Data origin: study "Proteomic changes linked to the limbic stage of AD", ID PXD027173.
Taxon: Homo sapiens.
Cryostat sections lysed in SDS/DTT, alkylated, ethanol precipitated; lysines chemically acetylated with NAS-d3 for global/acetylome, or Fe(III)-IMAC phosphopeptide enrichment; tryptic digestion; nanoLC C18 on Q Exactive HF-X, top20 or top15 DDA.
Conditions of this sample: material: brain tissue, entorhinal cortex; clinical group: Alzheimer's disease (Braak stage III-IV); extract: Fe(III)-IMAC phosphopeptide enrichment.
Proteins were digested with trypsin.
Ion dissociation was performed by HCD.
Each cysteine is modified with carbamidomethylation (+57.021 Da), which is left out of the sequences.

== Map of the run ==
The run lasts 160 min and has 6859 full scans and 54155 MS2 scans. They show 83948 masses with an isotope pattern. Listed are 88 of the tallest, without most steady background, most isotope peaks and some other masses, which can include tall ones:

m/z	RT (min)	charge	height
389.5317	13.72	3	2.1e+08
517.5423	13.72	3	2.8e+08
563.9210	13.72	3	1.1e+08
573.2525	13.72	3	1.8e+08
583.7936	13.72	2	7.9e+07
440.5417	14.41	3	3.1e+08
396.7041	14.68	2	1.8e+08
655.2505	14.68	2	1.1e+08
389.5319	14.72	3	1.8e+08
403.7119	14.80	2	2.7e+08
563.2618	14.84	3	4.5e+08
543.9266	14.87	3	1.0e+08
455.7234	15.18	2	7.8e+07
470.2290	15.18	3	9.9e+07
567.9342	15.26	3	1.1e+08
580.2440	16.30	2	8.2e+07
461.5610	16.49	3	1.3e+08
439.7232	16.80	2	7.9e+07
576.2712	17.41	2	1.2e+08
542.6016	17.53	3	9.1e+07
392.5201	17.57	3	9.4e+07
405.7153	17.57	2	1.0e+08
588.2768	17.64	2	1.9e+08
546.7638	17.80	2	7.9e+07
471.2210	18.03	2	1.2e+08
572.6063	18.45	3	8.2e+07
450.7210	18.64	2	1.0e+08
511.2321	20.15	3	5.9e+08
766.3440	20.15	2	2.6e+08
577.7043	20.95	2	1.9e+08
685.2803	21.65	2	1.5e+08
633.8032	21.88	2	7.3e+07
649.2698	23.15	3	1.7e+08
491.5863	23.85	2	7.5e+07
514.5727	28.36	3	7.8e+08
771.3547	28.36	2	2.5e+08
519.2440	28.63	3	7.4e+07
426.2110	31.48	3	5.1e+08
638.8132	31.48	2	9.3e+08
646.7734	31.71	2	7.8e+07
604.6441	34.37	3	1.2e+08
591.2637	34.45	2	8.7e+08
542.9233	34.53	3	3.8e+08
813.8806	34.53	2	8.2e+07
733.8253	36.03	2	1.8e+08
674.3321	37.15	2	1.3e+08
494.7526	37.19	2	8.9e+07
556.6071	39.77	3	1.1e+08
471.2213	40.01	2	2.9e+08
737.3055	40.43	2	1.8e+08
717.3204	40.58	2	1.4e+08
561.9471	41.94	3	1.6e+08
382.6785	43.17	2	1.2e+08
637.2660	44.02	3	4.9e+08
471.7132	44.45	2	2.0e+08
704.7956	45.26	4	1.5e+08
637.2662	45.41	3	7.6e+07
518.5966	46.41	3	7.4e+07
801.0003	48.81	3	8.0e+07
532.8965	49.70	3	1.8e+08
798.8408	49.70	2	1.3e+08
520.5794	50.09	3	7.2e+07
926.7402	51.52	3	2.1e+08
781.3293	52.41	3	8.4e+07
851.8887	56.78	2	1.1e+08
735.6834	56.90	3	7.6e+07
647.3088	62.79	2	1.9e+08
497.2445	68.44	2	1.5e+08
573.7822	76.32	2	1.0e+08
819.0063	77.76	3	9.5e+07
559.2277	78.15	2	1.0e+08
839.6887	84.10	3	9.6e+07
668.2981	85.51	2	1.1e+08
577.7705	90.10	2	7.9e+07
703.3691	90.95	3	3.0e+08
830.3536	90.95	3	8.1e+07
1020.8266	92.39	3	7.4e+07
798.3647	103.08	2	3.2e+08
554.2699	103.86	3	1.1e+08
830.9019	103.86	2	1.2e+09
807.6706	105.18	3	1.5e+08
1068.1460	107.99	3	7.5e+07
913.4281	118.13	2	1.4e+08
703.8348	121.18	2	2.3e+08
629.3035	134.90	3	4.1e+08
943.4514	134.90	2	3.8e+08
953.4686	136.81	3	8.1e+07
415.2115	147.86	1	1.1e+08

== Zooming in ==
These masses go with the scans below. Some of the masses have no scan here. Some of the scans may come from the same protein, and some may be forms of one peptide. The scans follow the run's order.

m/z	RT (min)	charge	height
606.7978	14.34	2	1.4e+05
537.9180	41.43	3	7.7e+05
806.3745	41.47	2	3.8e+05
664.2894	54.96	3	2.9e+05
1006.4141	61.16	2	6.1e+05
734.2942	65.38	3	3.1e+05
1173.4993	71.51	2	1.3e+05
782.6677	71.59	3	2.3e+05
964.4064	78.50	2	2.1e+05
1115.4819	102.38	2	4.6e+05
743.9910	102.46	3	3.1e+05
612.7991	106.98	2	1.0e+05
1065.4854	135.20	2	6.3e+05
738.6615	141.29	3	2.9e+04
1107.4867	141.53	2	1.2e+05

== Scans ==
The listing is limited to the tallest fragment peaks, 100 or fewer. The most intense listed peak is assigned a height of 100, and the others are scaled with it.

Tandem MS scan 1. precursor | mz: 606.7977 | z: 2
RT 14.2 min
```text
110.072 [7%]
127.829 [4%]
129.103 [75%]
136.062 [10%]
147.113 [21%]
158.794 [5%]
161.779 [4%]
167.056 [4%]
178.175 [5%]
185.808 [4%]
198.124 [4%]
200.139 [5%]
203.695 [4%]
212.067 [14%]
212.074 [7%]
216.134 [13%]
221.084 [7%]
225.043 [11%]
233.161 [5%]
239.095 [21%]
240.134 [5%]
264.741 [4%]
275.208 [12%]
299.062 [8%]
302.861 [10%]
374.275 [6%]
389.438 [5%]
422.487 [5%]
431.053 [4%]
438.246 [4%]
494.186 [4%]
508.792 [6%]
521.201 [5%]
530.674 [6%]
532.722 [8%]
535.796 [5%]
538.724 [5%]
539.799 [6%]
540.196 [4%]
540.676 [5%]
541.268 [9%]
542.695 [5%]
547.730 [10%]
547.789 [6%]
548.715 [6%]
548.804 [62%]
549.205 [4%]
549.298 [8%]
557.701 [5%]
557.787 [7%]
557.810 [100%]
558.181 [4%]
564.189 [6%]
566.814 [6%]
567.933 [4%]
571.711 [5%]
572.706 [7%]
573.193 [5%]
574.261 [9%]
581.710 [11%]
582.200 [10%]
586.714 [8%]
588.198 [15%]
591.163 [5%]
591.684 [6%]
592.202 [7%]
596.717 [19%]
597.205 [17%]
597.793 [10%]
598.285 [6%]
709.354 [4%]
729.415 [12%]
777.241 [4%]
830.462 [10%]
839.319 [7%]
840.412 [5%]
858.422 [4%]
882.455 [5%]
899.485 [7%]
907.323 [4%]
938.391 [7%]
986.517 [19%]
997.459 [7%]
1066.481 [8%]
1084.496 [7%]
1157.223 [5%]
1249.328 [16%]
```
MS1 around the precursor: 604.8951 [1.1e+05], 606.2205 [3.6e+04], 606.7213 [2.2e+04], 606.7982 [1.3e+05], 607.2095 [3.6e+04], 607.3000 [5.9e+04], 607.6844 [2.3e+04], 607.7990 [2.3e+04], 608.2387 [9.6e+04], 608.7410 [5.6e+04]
Peak labels:
- 147.113: y1 +K
- 275.208: y2 +K
- 374.275: y3 +V
- 729.415: y6 +PEE
- 830.462: y7 +T
- 997.459: y8 +S(ph)
- 1084.496: y9 +S
- 216.134: b2 +KS
- 839.319: b7
- 938.391: b8 +V
- 1066.481: b9 +K
- 129.103: y1-18
- 899.485: y8-98
- 986.517: y9-98
- 198.124: b2-18
- 840.412: b8-98
- 557.810: p-98^2+
- 597.793: p-18^2+
- 598.285: p-17^2+
Likeliest peptide: KSS(ph)TPEEVKK (confidence 0.95)
Protein: Cofilin-1 (CFL1, P23528)

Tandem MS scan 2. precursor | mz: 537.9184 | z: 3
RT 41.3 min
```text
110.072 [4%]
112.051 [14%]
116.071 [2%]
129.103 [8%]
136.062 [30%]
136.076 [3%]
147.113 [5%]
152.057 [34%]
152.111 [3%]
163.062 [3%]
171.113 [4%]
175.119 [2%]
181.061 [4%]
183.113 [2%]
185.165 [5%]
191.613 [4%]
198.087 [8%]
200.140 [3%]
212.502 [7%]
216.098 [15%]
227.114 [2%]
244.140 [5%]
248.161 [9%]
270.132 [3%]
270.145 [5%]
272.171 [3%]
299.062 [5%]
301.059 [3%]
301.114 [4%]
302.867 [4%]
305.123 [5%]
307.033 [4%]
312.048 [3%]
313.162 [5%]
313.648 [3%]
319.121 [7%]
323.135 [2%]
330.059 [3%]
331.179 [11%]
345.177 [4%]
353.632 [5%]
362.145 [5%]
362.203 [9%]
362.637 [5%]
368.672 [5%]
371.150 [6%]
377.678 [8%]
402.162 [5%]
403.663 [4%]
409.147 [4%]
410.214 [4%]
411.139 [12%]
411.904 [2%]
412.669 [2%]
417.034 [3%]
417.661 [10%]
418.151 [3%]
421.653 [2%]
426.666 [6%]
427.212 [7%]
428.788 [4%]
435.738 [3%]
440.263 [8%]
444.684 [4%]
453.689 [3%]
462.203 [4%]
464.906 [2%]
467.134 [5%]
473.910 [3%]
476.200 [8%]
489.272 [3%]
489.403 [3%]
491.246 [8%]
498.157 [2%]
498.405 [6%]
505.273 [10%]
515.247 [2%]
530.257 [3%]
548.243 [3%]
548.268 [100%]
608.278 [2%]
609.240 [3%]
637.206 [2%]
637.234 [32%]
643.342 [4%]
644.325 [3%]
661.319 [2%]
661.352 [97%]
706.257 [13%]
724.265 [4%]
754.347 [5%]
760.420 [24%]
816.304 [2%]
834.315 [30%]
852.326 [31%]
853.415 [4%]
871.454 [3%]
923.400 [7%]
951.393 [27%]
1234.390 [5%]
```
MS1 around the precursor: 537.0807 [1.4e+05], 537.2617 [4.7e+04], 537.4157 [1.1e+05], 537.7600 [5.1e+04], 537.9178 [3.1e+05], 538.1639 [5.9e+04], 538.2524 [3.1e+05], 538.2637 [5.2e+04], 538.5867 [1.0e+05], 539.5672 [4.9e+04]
Peak labels:
- 147.113: y1 +K
- 248.161: y2 +T
- 362.203: y3 +N
- 491.246: y4 +E
- 548.268: y5 +G
- 661.352: y6 +I
- 331.179: y6^2+
- 760.420: y7 +V
- 244.140: b2 +SR
- 411.139: b3 +S(ph)
- 637.234: b5 +PE
- 319.121: b5^2+
- 724.265: b6 +S
- 362.637: b6^2+
- 852.326: b7 +Q
- 426.666: b7^2+
- 951.393: b8 +V
- 476.200: b8^2+
- 129.103: y1-18
- 116.071: y2-17^2+
- 345.177: y3-17
- 530.257: y5-18
- 643.342: y6-18
- 644.325: y6-17
- 871.454: y8-17
- 435.738: y8-18^2+
- 227.114: b2-17
- 313.162: b3-98
- 410.214: b4-98
- 270.132: b5-98^2+
- 706.257: b6-18
- 313.648: b6-98^2+
- 353.632: b6-18^2+
- 754.347: b7-98
- 834.315: b7-18
- 377.678: b7-98^2+
- 417.661: b7-18^2+
- 418.151: b7-17^2+
- 853.415: b8-98
- 427.212: b8-98^2+
- 609.240: a5
- 923.400: a8
- 171.113: IG internal
- 198.087: SQ-18 internal
- 216.098: SQ internal
- 301.114: GEN internal
- 402.162: GENT internal
Likeliest peptide: SRS(ph)PESQVIGENTK (confidence 0.99)
Protein: Isoform 2 of Zinc finger Ran-binding domain-containing protein 2 (ZRANB2, O95218-2)

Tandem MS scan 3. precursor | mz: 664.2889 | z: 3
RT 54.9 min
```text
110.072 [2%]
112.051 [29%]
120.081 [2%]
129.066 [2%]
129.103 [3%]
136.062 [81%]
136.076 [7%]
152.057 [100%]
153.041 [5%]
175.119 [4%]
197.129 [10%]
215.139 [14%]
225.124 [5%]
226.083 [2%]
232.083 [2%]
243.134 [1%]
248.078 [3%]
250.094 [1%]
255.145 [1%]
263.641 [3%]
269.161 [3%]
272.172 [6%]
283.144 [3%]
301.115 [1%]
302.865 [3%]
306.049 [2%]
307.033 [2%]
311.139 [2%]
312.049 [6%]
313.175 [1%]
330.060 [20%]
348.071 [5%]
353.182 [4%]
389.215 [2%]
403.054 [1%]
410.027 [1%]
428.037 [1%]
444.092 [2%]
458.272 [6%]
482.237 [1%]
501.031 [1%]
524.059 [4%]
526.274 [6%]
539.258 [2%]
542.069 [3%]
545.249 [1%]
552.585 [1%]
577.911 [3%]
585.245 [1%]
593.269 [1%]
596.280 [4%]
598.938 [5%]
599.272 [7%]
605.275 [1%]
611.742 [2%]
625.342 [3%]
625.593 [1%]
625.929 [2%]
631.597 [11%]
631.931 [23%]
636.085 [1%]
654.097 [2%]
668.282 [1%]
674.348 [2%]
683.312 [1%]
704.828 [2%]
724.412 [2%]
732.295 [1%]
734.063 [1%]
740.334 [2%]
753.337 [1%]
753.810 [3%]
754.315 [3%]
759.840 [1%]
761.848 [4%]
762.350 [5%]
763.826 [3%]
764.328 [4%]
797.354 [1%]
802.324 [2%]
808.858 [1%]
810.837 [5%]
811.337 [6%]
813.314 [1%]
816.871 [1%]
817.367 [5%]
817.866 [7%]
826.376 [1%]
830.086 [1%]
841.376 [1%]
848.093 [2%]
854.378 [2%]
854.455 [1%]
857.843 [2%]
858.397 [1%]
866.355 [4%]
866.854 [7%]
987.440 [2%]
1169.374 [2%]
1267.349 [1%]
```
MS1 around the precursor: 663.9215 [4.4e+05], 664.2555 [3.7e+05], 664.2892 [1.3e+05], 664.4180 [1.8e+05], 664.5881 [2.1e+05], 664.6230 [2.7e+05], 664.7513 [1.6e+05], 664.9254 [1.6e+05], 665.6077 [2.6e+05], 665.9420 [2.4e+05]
Peak labels:
- 175.119: y1 +R
- 272.172: y2 +P
- 458.272: y4 +SV
- 674.348: y6 +SE
- 611.742: y10^2+
- 668.282: y11^2+ +L
- 753.810: y13^2+ +GN
- 810.837: y14^2+ +N
- 243.134: b2 +EI
- 255.145: y2-17
- 858.397: y8-98
- 987.440: y9-98
- 704.828: y13-98^2+
- 761.848: y14-98^2+
- 802.324: y14-17^2+
- 866.355: y15-17^2+
- 225.124: b2-18
- 353.182: b3-18
- 215.139: a2
- 110.072: immonium H
- 754.315: y13^2+ iso1
- 762.350: y14-98^2+ iso1
- 811.337: y14^2+ iso1
- 866.854: y15-17^2+ iso1
Likeliest peptide: EIQNGNLHES(ph)DSESVPR (confidence 0.60); else EIQNGNLHESDS(ph)ESVPR (confidence 0.30)
The site of the modification is ambiguous.
Protein: Kinectin (KTN1, Q86UP2)

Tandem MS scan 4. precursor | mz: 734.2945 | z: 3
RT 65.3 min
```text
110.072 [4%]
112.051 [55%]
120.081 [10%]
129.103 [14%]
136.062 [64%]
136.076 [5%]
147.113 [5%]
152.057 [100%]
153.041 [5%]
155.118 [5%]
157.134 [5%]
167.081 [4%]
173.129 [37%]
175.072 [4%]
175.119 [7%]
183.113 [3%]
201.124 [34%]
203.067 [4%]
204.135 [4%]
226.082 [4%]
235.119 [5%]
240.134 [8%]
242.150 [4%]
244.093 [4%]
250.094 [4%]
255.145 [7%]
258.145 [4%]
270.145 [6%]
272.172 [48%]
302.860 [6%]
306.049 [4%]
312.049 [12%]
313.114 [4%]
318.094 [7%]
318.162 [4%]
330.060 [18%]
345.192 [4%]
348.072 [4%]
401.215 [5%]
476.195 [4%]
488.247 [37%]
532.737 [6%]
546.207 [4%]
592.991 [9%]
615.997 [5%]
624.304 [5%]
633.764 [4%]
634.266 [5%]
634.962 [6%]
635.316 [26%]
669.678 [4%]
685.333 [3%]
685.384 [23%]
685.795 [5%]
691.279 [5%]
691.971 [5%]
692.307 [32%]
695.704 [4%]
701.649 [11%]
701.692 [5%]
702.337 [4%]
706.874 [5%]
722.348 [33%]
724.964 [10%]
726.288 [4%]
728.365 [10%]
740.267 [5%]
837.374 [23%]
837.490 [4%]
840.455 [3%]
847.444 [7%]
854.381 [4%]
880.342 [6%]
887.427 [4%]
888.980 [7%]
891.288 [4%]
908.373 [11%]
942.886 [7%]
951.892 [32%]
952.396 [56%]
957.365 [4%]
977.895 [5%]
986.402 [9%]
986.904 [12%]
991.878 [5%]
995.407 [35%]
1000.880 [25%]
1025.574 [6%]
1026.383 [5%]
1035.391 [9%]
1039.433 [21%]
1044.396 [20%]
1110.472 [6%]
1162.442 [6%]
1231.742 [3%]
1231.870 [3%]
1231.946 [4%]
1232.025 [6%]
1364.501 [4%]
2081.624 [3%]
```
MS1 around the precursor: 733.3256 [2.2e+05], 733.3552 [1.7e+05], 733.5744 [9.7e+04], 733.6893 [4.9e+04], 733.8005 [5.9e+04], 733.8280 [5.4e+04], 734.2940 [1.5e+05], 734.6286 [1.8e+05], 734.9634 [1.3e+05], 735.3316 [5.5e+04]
Peak labels:
- 175.119: y1 +R
- 272.172: y2 +P
- 401.215: y3 +E
- 488.247: y4 +S
- 635.316: y5 +F
- 318.162: y5^2+
- 722.348: y6 +S
- 837.374: y7 +D
- 952.396: y8 +D
- 1039.433: y9 +S
- 1110.472: y10 +A
- 957.365: y16^2+
- 1000.880: y17^2+ +S
- 1044.396: y18^2+ +S
- 201.124: b2 +LS
- 726.288: b6
- 546.207: b9^2+ +YSD
- 1162.442: b10 +A
- 1364.501: b12 +SD
- 740.267: b13^2+ +D
- 255.145: y2-17
- 908.373: y16-98^2+
- 951.892: y17-98^2+
- 991.878: y17-18^2+
- 995.407: y18-98^2+
- 1035.391: y18-18^2+
- 183.113: b2-18
- 270.145: b3-18
- 532.737: b10-98^2+
- 633.764: b12-98^2+
- 691.279: b13-98^2+
- 173.129: a2
- 175.072: SS internal
- 203.067: SD internal
- 318.094: SDD internal
- 120.081: immonium F
- 136.076: immonium Y
- 634.266: b12-98^2+ iso1
Likeliest peptide: LSSS(ph)DRYSDASDDSFSEPR (confidence 0.60); else LSSSDRYS(ph)DASDDSFSEPR (confidence 0.40)
The site of the modification is ambiguous.
Protein: CTP synthase 2 (CTPS2, Q9NRF8)

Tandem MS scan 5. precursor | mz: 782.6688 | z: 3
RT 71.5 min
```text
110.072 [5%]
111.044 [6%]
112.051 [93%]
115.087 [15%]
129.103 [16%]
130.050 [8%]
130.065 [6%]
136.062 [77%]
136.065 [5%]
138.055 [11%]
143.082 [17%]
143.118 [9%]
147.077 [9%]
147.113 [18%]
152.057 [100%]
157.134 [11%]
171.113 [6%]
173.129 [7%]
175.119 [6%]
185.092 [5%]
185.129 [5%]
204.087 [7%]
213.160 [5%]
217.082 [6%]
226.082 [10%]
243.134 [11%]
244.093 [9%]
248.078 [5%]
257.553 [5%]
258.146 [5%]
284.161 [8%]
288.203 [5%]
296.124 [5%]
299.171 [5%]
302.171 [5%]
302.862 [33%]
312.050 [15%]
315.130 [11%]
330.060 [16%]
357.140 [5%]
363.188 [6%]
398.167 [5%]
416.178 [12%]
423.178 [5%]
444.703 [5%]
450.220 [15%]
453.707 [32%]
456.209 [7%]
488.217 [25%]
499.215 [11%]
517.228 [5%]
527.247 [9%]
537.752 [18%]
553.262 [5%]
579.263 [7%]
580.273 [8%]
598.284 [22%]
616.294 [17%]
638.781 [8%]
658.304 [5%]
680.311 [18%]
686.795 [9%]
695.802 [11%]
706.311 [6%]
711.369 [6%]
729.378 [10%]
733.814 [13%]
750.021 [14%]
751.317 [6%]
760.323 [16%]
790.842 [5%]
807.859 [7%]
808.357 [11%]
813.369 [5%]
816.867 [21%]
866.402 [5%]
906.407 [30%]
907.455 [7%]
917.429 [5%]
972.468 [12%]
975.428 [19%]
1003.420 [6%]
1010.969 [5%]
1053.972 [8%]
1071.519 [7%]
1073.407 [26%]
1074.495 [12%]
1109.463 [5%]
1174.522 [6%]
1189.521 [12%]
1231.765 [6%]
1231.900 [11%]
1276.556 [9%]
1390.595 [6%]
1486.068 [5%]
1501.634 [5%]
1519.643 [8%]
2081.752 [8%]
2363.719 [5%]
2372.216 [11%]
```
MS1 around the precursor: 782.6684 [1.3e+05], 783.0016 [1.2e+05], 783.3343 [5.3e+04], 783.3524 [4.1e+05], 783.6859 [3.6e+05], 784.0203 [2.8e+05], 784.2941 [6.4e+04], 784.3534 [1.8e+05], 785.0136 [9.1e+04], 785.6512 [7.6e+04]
Peak labels:
- 147.113: y1 +K
- 363.188: y3 +SE
- 450.220: y4 +S
- 579.263: y5 +E
- 680.311: y6 +T
- 906.407: y8 +PE
- 453.707: y8^2+
- 1073.407: y9 +S(ph)
- 143.082: b2 +AA
- 315.130: b4 +GD
- 416.178: b5 +T
- 517.228: b6 +T
- 616.294: b7 +V
- 729.378: b8 +I
- 972.468: b10 +EN
- 1174.522: b12 +SD
- 129.103: y1-18
- 258.146: y2-18
- 444.703: y8-18^2+
- 975.428: y9-98
- 488.217: y9-98^2+
- 1074.495: y10-98
- 537.752: y10-98^2+
- 1189.521: y11-98
- 1276.556: y12-98
- 638.781: y12-98^2+
- 1390.595: y13-98
- 695.802: y13-98^2+
- 760.323: y14-98^2+
- 816.867: y15-98^2+
- 866.402: y16-98^2+
- 398.167: b5-18
- 499.215: b6-18
- 598.284: b7-18
- 711.369: b8-18
- 1519.643: b15-18
- 115.087: a2
- 213.160: VI internal
- 217.082: DT internal
- 226.082: EN-18 internal
- 243.134: IE internal
- 244.093: EN internal
- 284.161: TTV-18 internal
- 302.171: TTV internal
Likeliest peptide: AAGDTTVIENSDVS(ph)PETESSEK (confidence 0.99)
Protein: Kinectin (KTN1, Q86UP2)

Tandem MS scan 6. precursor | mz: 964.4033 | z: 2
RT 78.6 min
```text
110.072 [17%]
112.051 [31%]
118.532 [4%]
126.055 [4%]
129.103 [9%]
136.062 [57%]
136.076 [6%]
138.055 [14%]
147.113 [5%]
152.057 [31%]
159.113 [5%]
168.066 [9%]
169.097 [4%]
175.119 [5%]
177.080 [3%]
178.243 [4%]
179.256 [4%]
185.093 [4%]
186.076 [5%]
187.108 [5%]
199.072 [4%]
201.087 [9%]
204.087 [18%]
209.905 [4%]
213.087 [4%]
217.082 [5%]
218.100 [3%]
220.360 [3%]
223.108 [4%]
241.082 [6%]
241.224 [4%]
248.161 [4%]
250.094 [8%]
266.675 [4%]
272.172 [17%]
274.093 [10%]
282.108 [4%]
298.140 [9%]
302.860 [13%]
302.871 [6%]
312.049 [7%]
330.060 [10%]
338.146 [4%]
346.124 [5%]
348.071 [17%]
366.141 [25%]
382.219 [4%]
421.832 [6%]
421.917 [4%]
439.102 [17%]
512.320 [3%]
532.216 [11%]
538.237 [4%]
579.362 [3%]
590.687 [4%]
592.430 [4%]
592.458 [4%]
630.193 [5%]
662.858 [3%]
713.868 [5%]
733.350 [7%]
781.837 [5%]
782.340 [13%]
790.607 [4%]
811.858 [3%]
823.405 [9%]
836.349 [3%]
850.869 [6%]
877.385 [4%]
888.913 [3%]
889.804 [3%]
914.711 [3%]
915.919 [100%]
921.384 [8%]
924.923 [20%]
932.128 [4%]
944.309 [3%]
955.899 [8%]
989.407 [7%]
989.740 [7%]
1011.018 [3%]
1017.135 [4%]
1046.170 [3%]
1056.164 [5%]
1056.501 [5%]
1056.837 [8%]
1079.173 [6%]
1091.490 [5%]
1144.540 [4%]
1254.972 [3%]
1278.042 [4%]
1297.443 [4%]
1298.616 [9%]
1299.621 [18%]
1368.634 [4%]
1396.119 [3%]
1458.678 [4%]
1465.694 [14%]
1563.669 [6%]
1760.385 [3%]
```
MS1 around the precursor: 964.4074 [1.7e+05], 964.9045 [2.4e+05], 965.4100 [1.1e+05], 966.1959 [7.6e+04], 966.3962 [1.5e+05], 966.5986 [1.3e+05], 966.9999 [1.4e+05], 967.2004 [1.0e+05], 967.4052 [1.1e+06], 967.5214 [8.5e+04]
Peak labels:
- 175.119: y1 +R
- 877.385: y8
- 1144.540: y11 +PAV
- 1298.616: y13 +PG
- 781.837: y15^2+ +PS(ph)
- 366.141: b3 +(ac)-GEH
- 630.193: b5 +PS(ph)
- 532.216: b5-98
- 201.087: a2
- 338.146: a3
- 955.899: p-17^2+
- 110.072: immonium H
Likeliest peptide: (ac)-GEHPS(ph)PGPAVAACAEAER (confidence 0.90)
Protein: Rhomboid-related protein 3 (RHBDL3, P58872)

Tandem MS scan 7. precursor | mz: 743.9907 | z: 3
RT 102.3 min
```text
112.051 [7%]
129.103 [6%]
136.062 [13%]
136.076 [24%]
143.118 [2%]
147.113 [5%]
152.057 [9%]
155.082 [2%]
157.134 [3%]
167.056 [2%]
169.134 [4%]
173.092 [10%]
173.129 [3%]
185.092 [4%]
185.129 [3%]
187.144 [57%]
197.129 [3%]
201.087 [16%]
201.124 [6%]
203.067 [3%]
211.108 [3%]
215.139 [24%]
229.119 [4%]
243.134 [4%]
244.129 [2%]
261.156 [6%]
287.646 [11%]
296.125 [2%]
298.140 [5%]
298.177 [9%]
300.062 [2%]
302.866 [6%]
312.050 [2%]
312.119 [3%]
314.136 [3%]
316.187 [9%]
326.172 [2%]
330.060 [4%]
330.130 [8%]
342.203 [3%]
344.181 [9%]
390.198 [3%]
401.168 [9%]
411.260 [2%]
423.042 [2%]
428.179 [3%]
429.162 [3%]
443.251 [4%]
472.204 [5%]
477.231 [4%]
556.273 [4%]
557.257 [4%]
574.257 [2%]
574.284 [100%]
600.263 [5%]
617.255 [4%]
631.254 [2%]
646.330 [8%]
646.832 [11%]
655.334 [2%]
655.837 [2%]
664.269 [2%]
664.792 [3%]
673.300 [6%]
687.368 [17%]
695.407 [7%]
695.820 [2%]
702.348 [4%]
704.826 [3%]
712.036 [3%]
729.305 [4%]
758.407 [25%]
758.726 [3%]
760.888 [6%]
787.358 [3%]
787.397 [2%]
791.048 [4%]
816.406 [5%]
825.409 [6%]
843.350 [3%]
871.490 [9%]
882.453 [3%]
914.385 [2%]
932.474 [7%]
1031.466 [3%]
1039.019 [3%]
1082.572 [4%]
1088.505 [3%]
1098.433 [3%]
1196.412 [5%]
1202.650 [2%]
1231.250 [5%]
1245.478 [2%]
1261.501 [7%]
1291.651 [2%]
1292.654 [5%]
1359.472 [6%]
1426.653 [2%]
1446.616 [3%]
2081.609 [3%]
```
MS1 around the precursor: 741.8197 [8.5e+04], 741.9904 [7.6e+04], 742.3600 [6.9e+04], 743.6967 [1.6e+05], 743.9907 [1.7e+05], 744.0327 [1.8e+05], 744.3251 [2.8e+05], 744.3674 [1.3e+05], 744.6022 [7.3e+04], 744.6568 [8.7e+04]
Peak labels:
- 147.113: y1 +K
- 261.156: y2 +N
- 390.198: y3 +E
- 477.231: y4 +S
- 574.284: y5 +P
- 287.646: y5^2+
- 687.368: y6 +I
- 758.407: y7 +A
- 871.490: y8 +L
- 201.087: b2 +AE
- 330.130: b3 +E
- 401.168: b4 +A
- 472.204: b5 +A
- 600.263: b6 +Q
- 729.305: b7 +E
- 843.350: b8 +N
- 914.385: b9 +A
- 1196.412: b11 +S(ph)D
- 1359.472: b12 +Y
- 129.103: y1-18
- 244.129: y2-17
- 556.273: y5-18
- 557.257: y5-17
- 702.348: y13-98^2+
- 312.119: b3-18
- 1098.433: b11-98
- 1261.501: b12-98
- 173.092: a2
- 157.134: LA-28 internal
- 185.092: PS internal
- 185.129: LA internal
- 296.125: PSE-18 internal
- 298.177: IPS internal
- 314.136: PSE internal
- 428.179: PSEN internal
- 136.076: immonium Y
Likeliest peptide: AEEAAQENAS(ph)DYLAIPSENK (confidence 0.99)
Protein: Sodium channel regulatory subunit beta-3 (SCN3B, Q9NY72)

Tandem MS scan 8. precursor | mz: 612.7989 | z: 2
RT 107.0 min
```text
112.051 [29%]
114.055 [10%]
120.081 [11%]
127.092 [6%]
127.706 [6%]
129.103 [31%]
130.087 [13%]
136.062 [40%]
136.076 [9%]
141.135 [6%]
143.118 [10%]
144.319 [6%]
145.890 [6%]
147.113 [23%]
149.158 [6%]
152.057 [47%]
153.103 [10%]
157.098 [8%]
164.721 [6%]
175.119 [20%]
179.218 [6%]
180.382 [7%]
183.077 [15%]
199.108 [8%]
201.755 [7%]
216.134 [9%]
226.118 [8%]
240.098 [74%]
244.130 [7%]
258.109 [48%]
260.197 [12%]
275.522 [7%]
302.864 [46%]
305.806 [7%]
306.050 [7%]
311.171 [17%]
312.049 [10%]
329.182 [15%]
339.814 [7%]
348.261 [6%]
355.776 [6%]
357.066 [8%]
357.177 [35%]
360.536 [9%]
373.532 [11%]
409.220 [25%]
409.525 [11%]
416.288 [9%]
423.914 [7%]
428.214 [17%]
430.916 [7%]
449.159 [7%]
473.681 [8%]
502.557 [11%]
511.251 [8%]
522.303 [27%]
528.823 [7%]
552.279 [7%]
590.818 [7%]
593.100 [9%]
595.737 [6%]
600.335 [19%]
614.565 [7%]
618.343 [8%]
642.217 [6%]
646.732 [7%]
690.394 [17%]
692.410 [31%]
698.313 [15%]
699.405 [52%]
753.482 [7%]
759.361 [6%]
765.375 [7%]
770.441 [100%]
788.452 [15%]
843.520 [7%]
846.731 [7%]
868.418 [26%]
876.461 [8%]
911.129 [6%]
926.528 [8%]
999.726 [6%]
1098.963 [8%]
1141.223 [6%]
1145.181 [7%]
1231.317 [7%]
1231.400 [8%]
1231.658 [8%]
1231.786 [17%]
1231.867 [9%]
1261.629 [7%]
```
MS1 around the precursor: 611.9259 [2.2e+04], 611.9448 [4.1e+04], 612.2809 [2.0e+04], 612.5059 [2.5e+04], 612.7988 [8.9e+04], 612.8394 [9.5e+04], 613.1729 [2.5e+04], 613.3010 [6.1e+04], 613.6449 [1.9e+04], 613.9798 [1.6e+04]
Peak labels:
- 147.113: y1 +K
- 260.197: y2 +I
- 416.288: y4 +GV
- 698.313: y6 +S(ph)D
- 868.418: y8 +AV
- 114.055: b1 +(ac)-A
- 258.109: b3 +SG
- 357.177: b4 +V
- 428.214: b5 +A
- 129.103: y1-18
- 130.087: y1-17
- 600.335: y6-98
- 699.405: y7-98
- 770.441: y8-98
- 926.528: y10-98
- 183.077: b2-18
- 240.098: b3-18
- 329.182: a4
- 226.118: SGV-18 internal
- 244.130: SGV internal
Likeliest peptide: (ac)-ASGVAVS(ph)DGVIK (confidence 0.99)
Protein: Cofilin-1 (CFL1, P23528)

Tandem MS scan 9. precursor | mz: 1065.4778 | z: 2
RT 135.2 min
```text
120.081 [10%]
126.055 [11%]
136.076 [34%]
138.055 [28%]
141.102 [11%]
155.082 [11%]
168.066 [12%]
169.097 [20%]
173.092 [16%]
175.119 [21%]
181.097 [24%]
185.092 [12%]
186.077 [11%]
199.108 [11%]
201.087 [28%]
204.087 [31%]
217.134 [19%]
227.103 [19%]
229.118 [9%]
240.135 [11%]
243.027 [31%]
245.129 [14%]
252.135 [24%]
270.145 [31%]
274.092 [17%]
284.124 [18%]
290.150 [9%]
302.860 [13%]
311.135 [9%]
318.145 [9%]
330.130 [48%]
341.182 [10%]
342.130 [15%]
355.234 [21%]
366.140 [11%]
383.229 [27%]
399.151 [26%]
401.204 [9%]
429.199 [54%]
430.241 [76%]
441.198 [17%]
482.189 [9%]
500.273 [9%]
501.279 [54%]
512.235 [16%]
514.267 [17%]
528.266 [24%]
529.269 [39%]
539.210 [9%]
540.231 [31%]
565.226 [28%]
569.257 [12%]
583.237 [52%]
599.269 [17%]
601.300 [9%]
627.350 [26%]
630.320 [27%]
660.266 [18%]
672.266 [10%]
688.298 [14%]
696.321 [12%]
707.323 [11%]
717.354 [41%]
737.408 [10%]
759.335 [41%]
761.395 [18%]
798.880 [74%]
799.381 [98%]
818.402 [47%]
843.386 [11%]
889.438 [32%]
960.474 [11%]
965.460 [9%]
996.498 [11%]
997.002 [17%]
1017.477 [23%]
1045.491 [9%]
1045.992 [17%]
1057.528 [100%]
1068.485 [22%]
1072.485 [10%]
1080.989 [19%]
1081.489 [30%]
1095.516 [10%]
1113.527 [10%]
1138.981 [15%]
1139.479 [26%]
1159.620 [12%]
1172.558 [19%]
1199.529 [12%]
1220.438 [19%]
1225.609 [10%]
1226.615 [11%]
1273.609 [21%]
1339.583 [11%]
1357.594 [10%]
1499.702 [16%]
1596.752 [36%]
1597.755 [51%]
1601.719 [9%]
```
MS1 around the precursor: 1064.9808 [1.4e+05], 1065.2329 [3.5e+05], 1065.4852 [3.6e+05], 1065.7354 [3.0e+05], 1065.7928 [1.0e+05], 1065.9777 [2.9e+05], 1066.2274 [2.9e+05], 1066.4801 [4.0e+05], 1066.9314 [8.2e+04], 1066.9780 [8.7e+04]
Peak labels:
- 175.119: y1 +R
- 565.226: y3 +FY(ph)
- 707.323: b6
- 960.474: b8 +PR
- 1057.528: b9 +P
- 529.269: b9^2+
- 1172.558: b10 +D
- 1339.583: b11 +S(ph)
- 1072.485: y8-98
- 120.081: immonium F
- 136.076: immonium Y
Likeliest peptide: GS(ph)GRRLPRPDS(ph)LIFY(ph)R (confidence 0.35)
Protein: Protein FAM110D (FAM110D, Q8TAY7), if the peptide is right

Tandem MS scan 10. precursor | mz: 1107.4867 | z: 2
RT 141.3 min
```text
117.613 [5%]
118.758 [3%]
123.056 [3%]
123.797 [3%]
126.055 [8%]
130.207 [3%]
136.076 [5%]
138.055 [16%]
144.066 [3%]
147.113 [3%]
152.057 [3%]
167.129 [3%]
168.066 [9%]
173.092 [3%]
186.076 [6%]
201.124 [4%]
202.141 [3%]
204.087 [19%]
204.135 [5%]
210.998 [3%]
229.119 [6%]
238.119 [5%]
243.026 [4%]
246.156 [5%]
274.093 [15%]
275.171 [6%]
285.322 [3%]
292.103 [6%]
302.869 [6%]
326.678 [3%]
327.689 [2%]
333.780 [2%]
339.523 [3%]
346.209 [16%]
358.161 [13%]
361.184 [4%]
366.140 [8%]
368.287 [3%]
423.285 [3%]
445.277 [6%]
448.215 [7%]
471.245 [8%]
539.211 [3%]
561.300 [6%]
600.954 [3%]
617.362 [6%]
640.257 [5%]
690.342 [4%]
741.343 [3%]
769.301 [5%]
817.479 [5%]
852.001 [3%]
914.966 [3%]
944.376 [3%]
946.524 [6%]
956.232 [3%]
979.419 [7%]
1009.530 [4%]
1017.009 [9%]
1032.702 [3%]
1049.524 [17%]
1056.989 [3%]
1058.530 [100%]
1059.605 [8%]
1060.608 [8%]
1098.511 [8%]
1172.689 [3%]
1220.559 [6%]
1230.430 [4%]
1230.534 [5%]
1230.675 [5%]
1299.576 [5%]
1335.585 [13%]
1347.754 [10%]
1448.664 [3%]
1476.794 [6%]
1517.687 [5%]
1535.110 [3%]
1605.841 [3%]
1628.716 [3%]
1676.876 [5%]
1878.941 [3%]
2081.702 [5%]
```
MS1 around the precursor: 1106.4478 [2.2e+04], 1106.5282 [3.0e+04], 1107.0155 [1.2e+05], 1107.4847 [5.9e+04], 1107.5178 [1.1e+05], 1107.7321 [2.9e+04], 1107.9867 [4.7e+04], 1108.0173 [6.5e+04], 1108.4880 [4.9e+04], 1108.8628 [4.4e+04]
Peak labels:
- 246.156: y2 +AR
- 361.184: y3 +D
- 448.215: y4 +S
- 561.300: y5 +L
- 690.342: y6 +E
- 979.419: y8 +CE
- 1220.559: y10 +IQ
- 1335.585: y11 +D
- 1448.664: y12 +L
- 358.161: b3 +(ac)-SLD
- 471.245: b4 +I
- 1517.687: y13-98
- 1009.530: b9-98
Likeliest peptide: (ac)-SLDIQS(ph)LDIQCEELSDAR (confidence 0.99)
Protein: Ribonuclease inhibitor (RNH1, P13489)

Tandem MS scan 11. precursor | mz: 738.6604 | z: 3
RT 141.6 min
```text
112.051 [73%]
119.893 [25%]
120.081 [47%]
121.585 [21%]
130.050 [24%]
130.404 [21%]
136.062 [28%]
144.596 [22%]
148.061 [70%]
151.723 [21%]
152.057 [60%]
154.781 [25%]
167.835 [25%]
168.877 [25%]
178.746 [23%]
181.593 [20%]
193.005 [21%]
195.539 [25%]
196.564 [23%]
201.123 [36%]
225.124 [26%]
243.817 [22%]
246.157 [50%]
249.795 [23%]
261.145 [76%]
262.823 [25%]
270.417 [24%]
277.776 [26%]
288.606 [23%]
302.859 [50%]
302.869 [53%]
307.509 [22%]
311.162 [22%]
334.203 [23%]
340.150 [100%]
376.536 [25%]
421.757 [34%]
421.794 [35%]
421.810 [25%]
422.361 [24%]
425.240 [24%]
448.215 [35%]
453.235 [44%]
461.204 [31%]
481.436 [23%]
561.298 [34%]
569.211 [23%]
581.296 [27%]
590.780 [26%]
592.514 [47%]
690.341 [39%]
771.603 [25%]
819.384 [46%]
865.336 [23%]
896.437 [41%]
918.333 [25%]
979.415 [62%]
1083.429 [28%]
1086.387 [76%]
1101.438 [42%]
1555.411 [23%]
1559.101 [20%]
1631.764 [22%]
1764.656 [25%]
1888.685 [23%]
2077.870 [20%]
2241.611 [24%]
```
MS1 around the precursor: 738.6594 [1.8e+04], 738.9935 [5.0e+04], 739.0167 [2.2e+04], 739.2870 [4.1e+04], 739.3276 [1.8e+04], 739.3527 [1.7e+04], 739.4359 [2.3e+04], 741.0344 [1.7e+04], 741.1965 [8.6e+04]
Same neutral mass as scan 10, at another charge and at about the same time. A modification may sit on another residue here, which would move the fragments between the two sites. Shared peaks include scan 10's y2, y4, y5, y6 and y8.
Peak labels:
- 246.157: y2 +AR
- 448.215: y4 +SD
- 561.298: y5 +L
- 690.341: y6 +E
- 819.384: y7 +E
- 979.415: y8 +C
- 225.124: b2-98
- 340.150: b3-98
- 453.235: b4-98
- 581.296: b5-98
- 896.437: b8-98
Likeliest peptide: (ac)-S(ph)LDIQSLDIQCEELSDAR (confidence 0.99)
Protein: Ribonuclease inhibitor (RNH1, P13489)

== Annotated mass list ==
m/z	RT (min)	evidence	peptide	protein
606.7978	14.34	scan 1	KSS(ph)TPEEVKK	CFL1
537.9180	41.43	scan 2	SRS(ph)PESQVIGENTK	ZRANB2
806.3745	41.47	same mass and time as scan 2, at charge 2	SRS(ph)PESQVIGENTK	ZRANB2
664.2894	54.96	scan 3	EIQNGNLHES(ph)DSESVPR (site uncertain)	KTN1
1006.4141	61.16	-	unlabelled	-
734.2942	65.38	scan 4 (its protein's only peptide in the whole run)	LSSS(ph)DRYSDASDDSFSEPR (site uncertain)	CTPS2 (rests on one peptide)
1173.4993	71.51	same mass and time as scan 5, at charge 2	AAGDTTVIENSDVS(ph)PETESSEK	KTN1
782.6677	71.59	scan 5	AAGDTTVIENSDVS(ph)PETESSEK	KTN1
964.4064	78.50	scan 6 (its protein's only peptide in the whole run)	(ac)-GEHPS(ph)PGPAVAACAEAER	RHBDL3 (rests on one peptide)
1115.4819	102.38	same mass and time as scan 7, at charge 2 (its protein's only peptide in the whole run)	AEEAAQENAS(ph)DYLAIPSENK	SCN3B (rests on one peptide)
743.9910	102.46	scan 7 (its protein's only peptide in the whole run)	AEEAAQENAS(ph)DYLAIPSENK	SCN3B (rests on one peptide)
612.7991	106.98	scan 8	(ac)-ASGVAVS(ph)DGVIK	CFL1
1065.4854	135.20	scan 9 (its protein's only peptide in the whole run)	GS(ph)GRRLPRPDS(ph)LIFY(ph)R (only a guess)	FAM110D, if the peptide is right (rests on one peptide)
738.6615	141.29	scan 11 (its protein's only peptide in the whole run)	(ac)-S(ph)LDIQSLDIQCEELSDAR	RNH1 (rests on one peptide)
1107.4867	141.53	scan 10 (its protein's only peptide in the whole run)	(ac)-SLDIQS(ph)LDIQCEELSDAR	RNH1 (rests on one peptide)

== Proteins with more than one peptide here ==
- Scans 1 and 8: 2 peptides of Cofilin-1 (CFL1, P23528). These scans cover residues 2-13 and 22-31 of its 166 residues.
- Scans 3 and 5: 2 peptides of Kinectin (KTN1, Q86UP2). These scans cover residues 66-82 and 1300-1321 of its 1357 residues.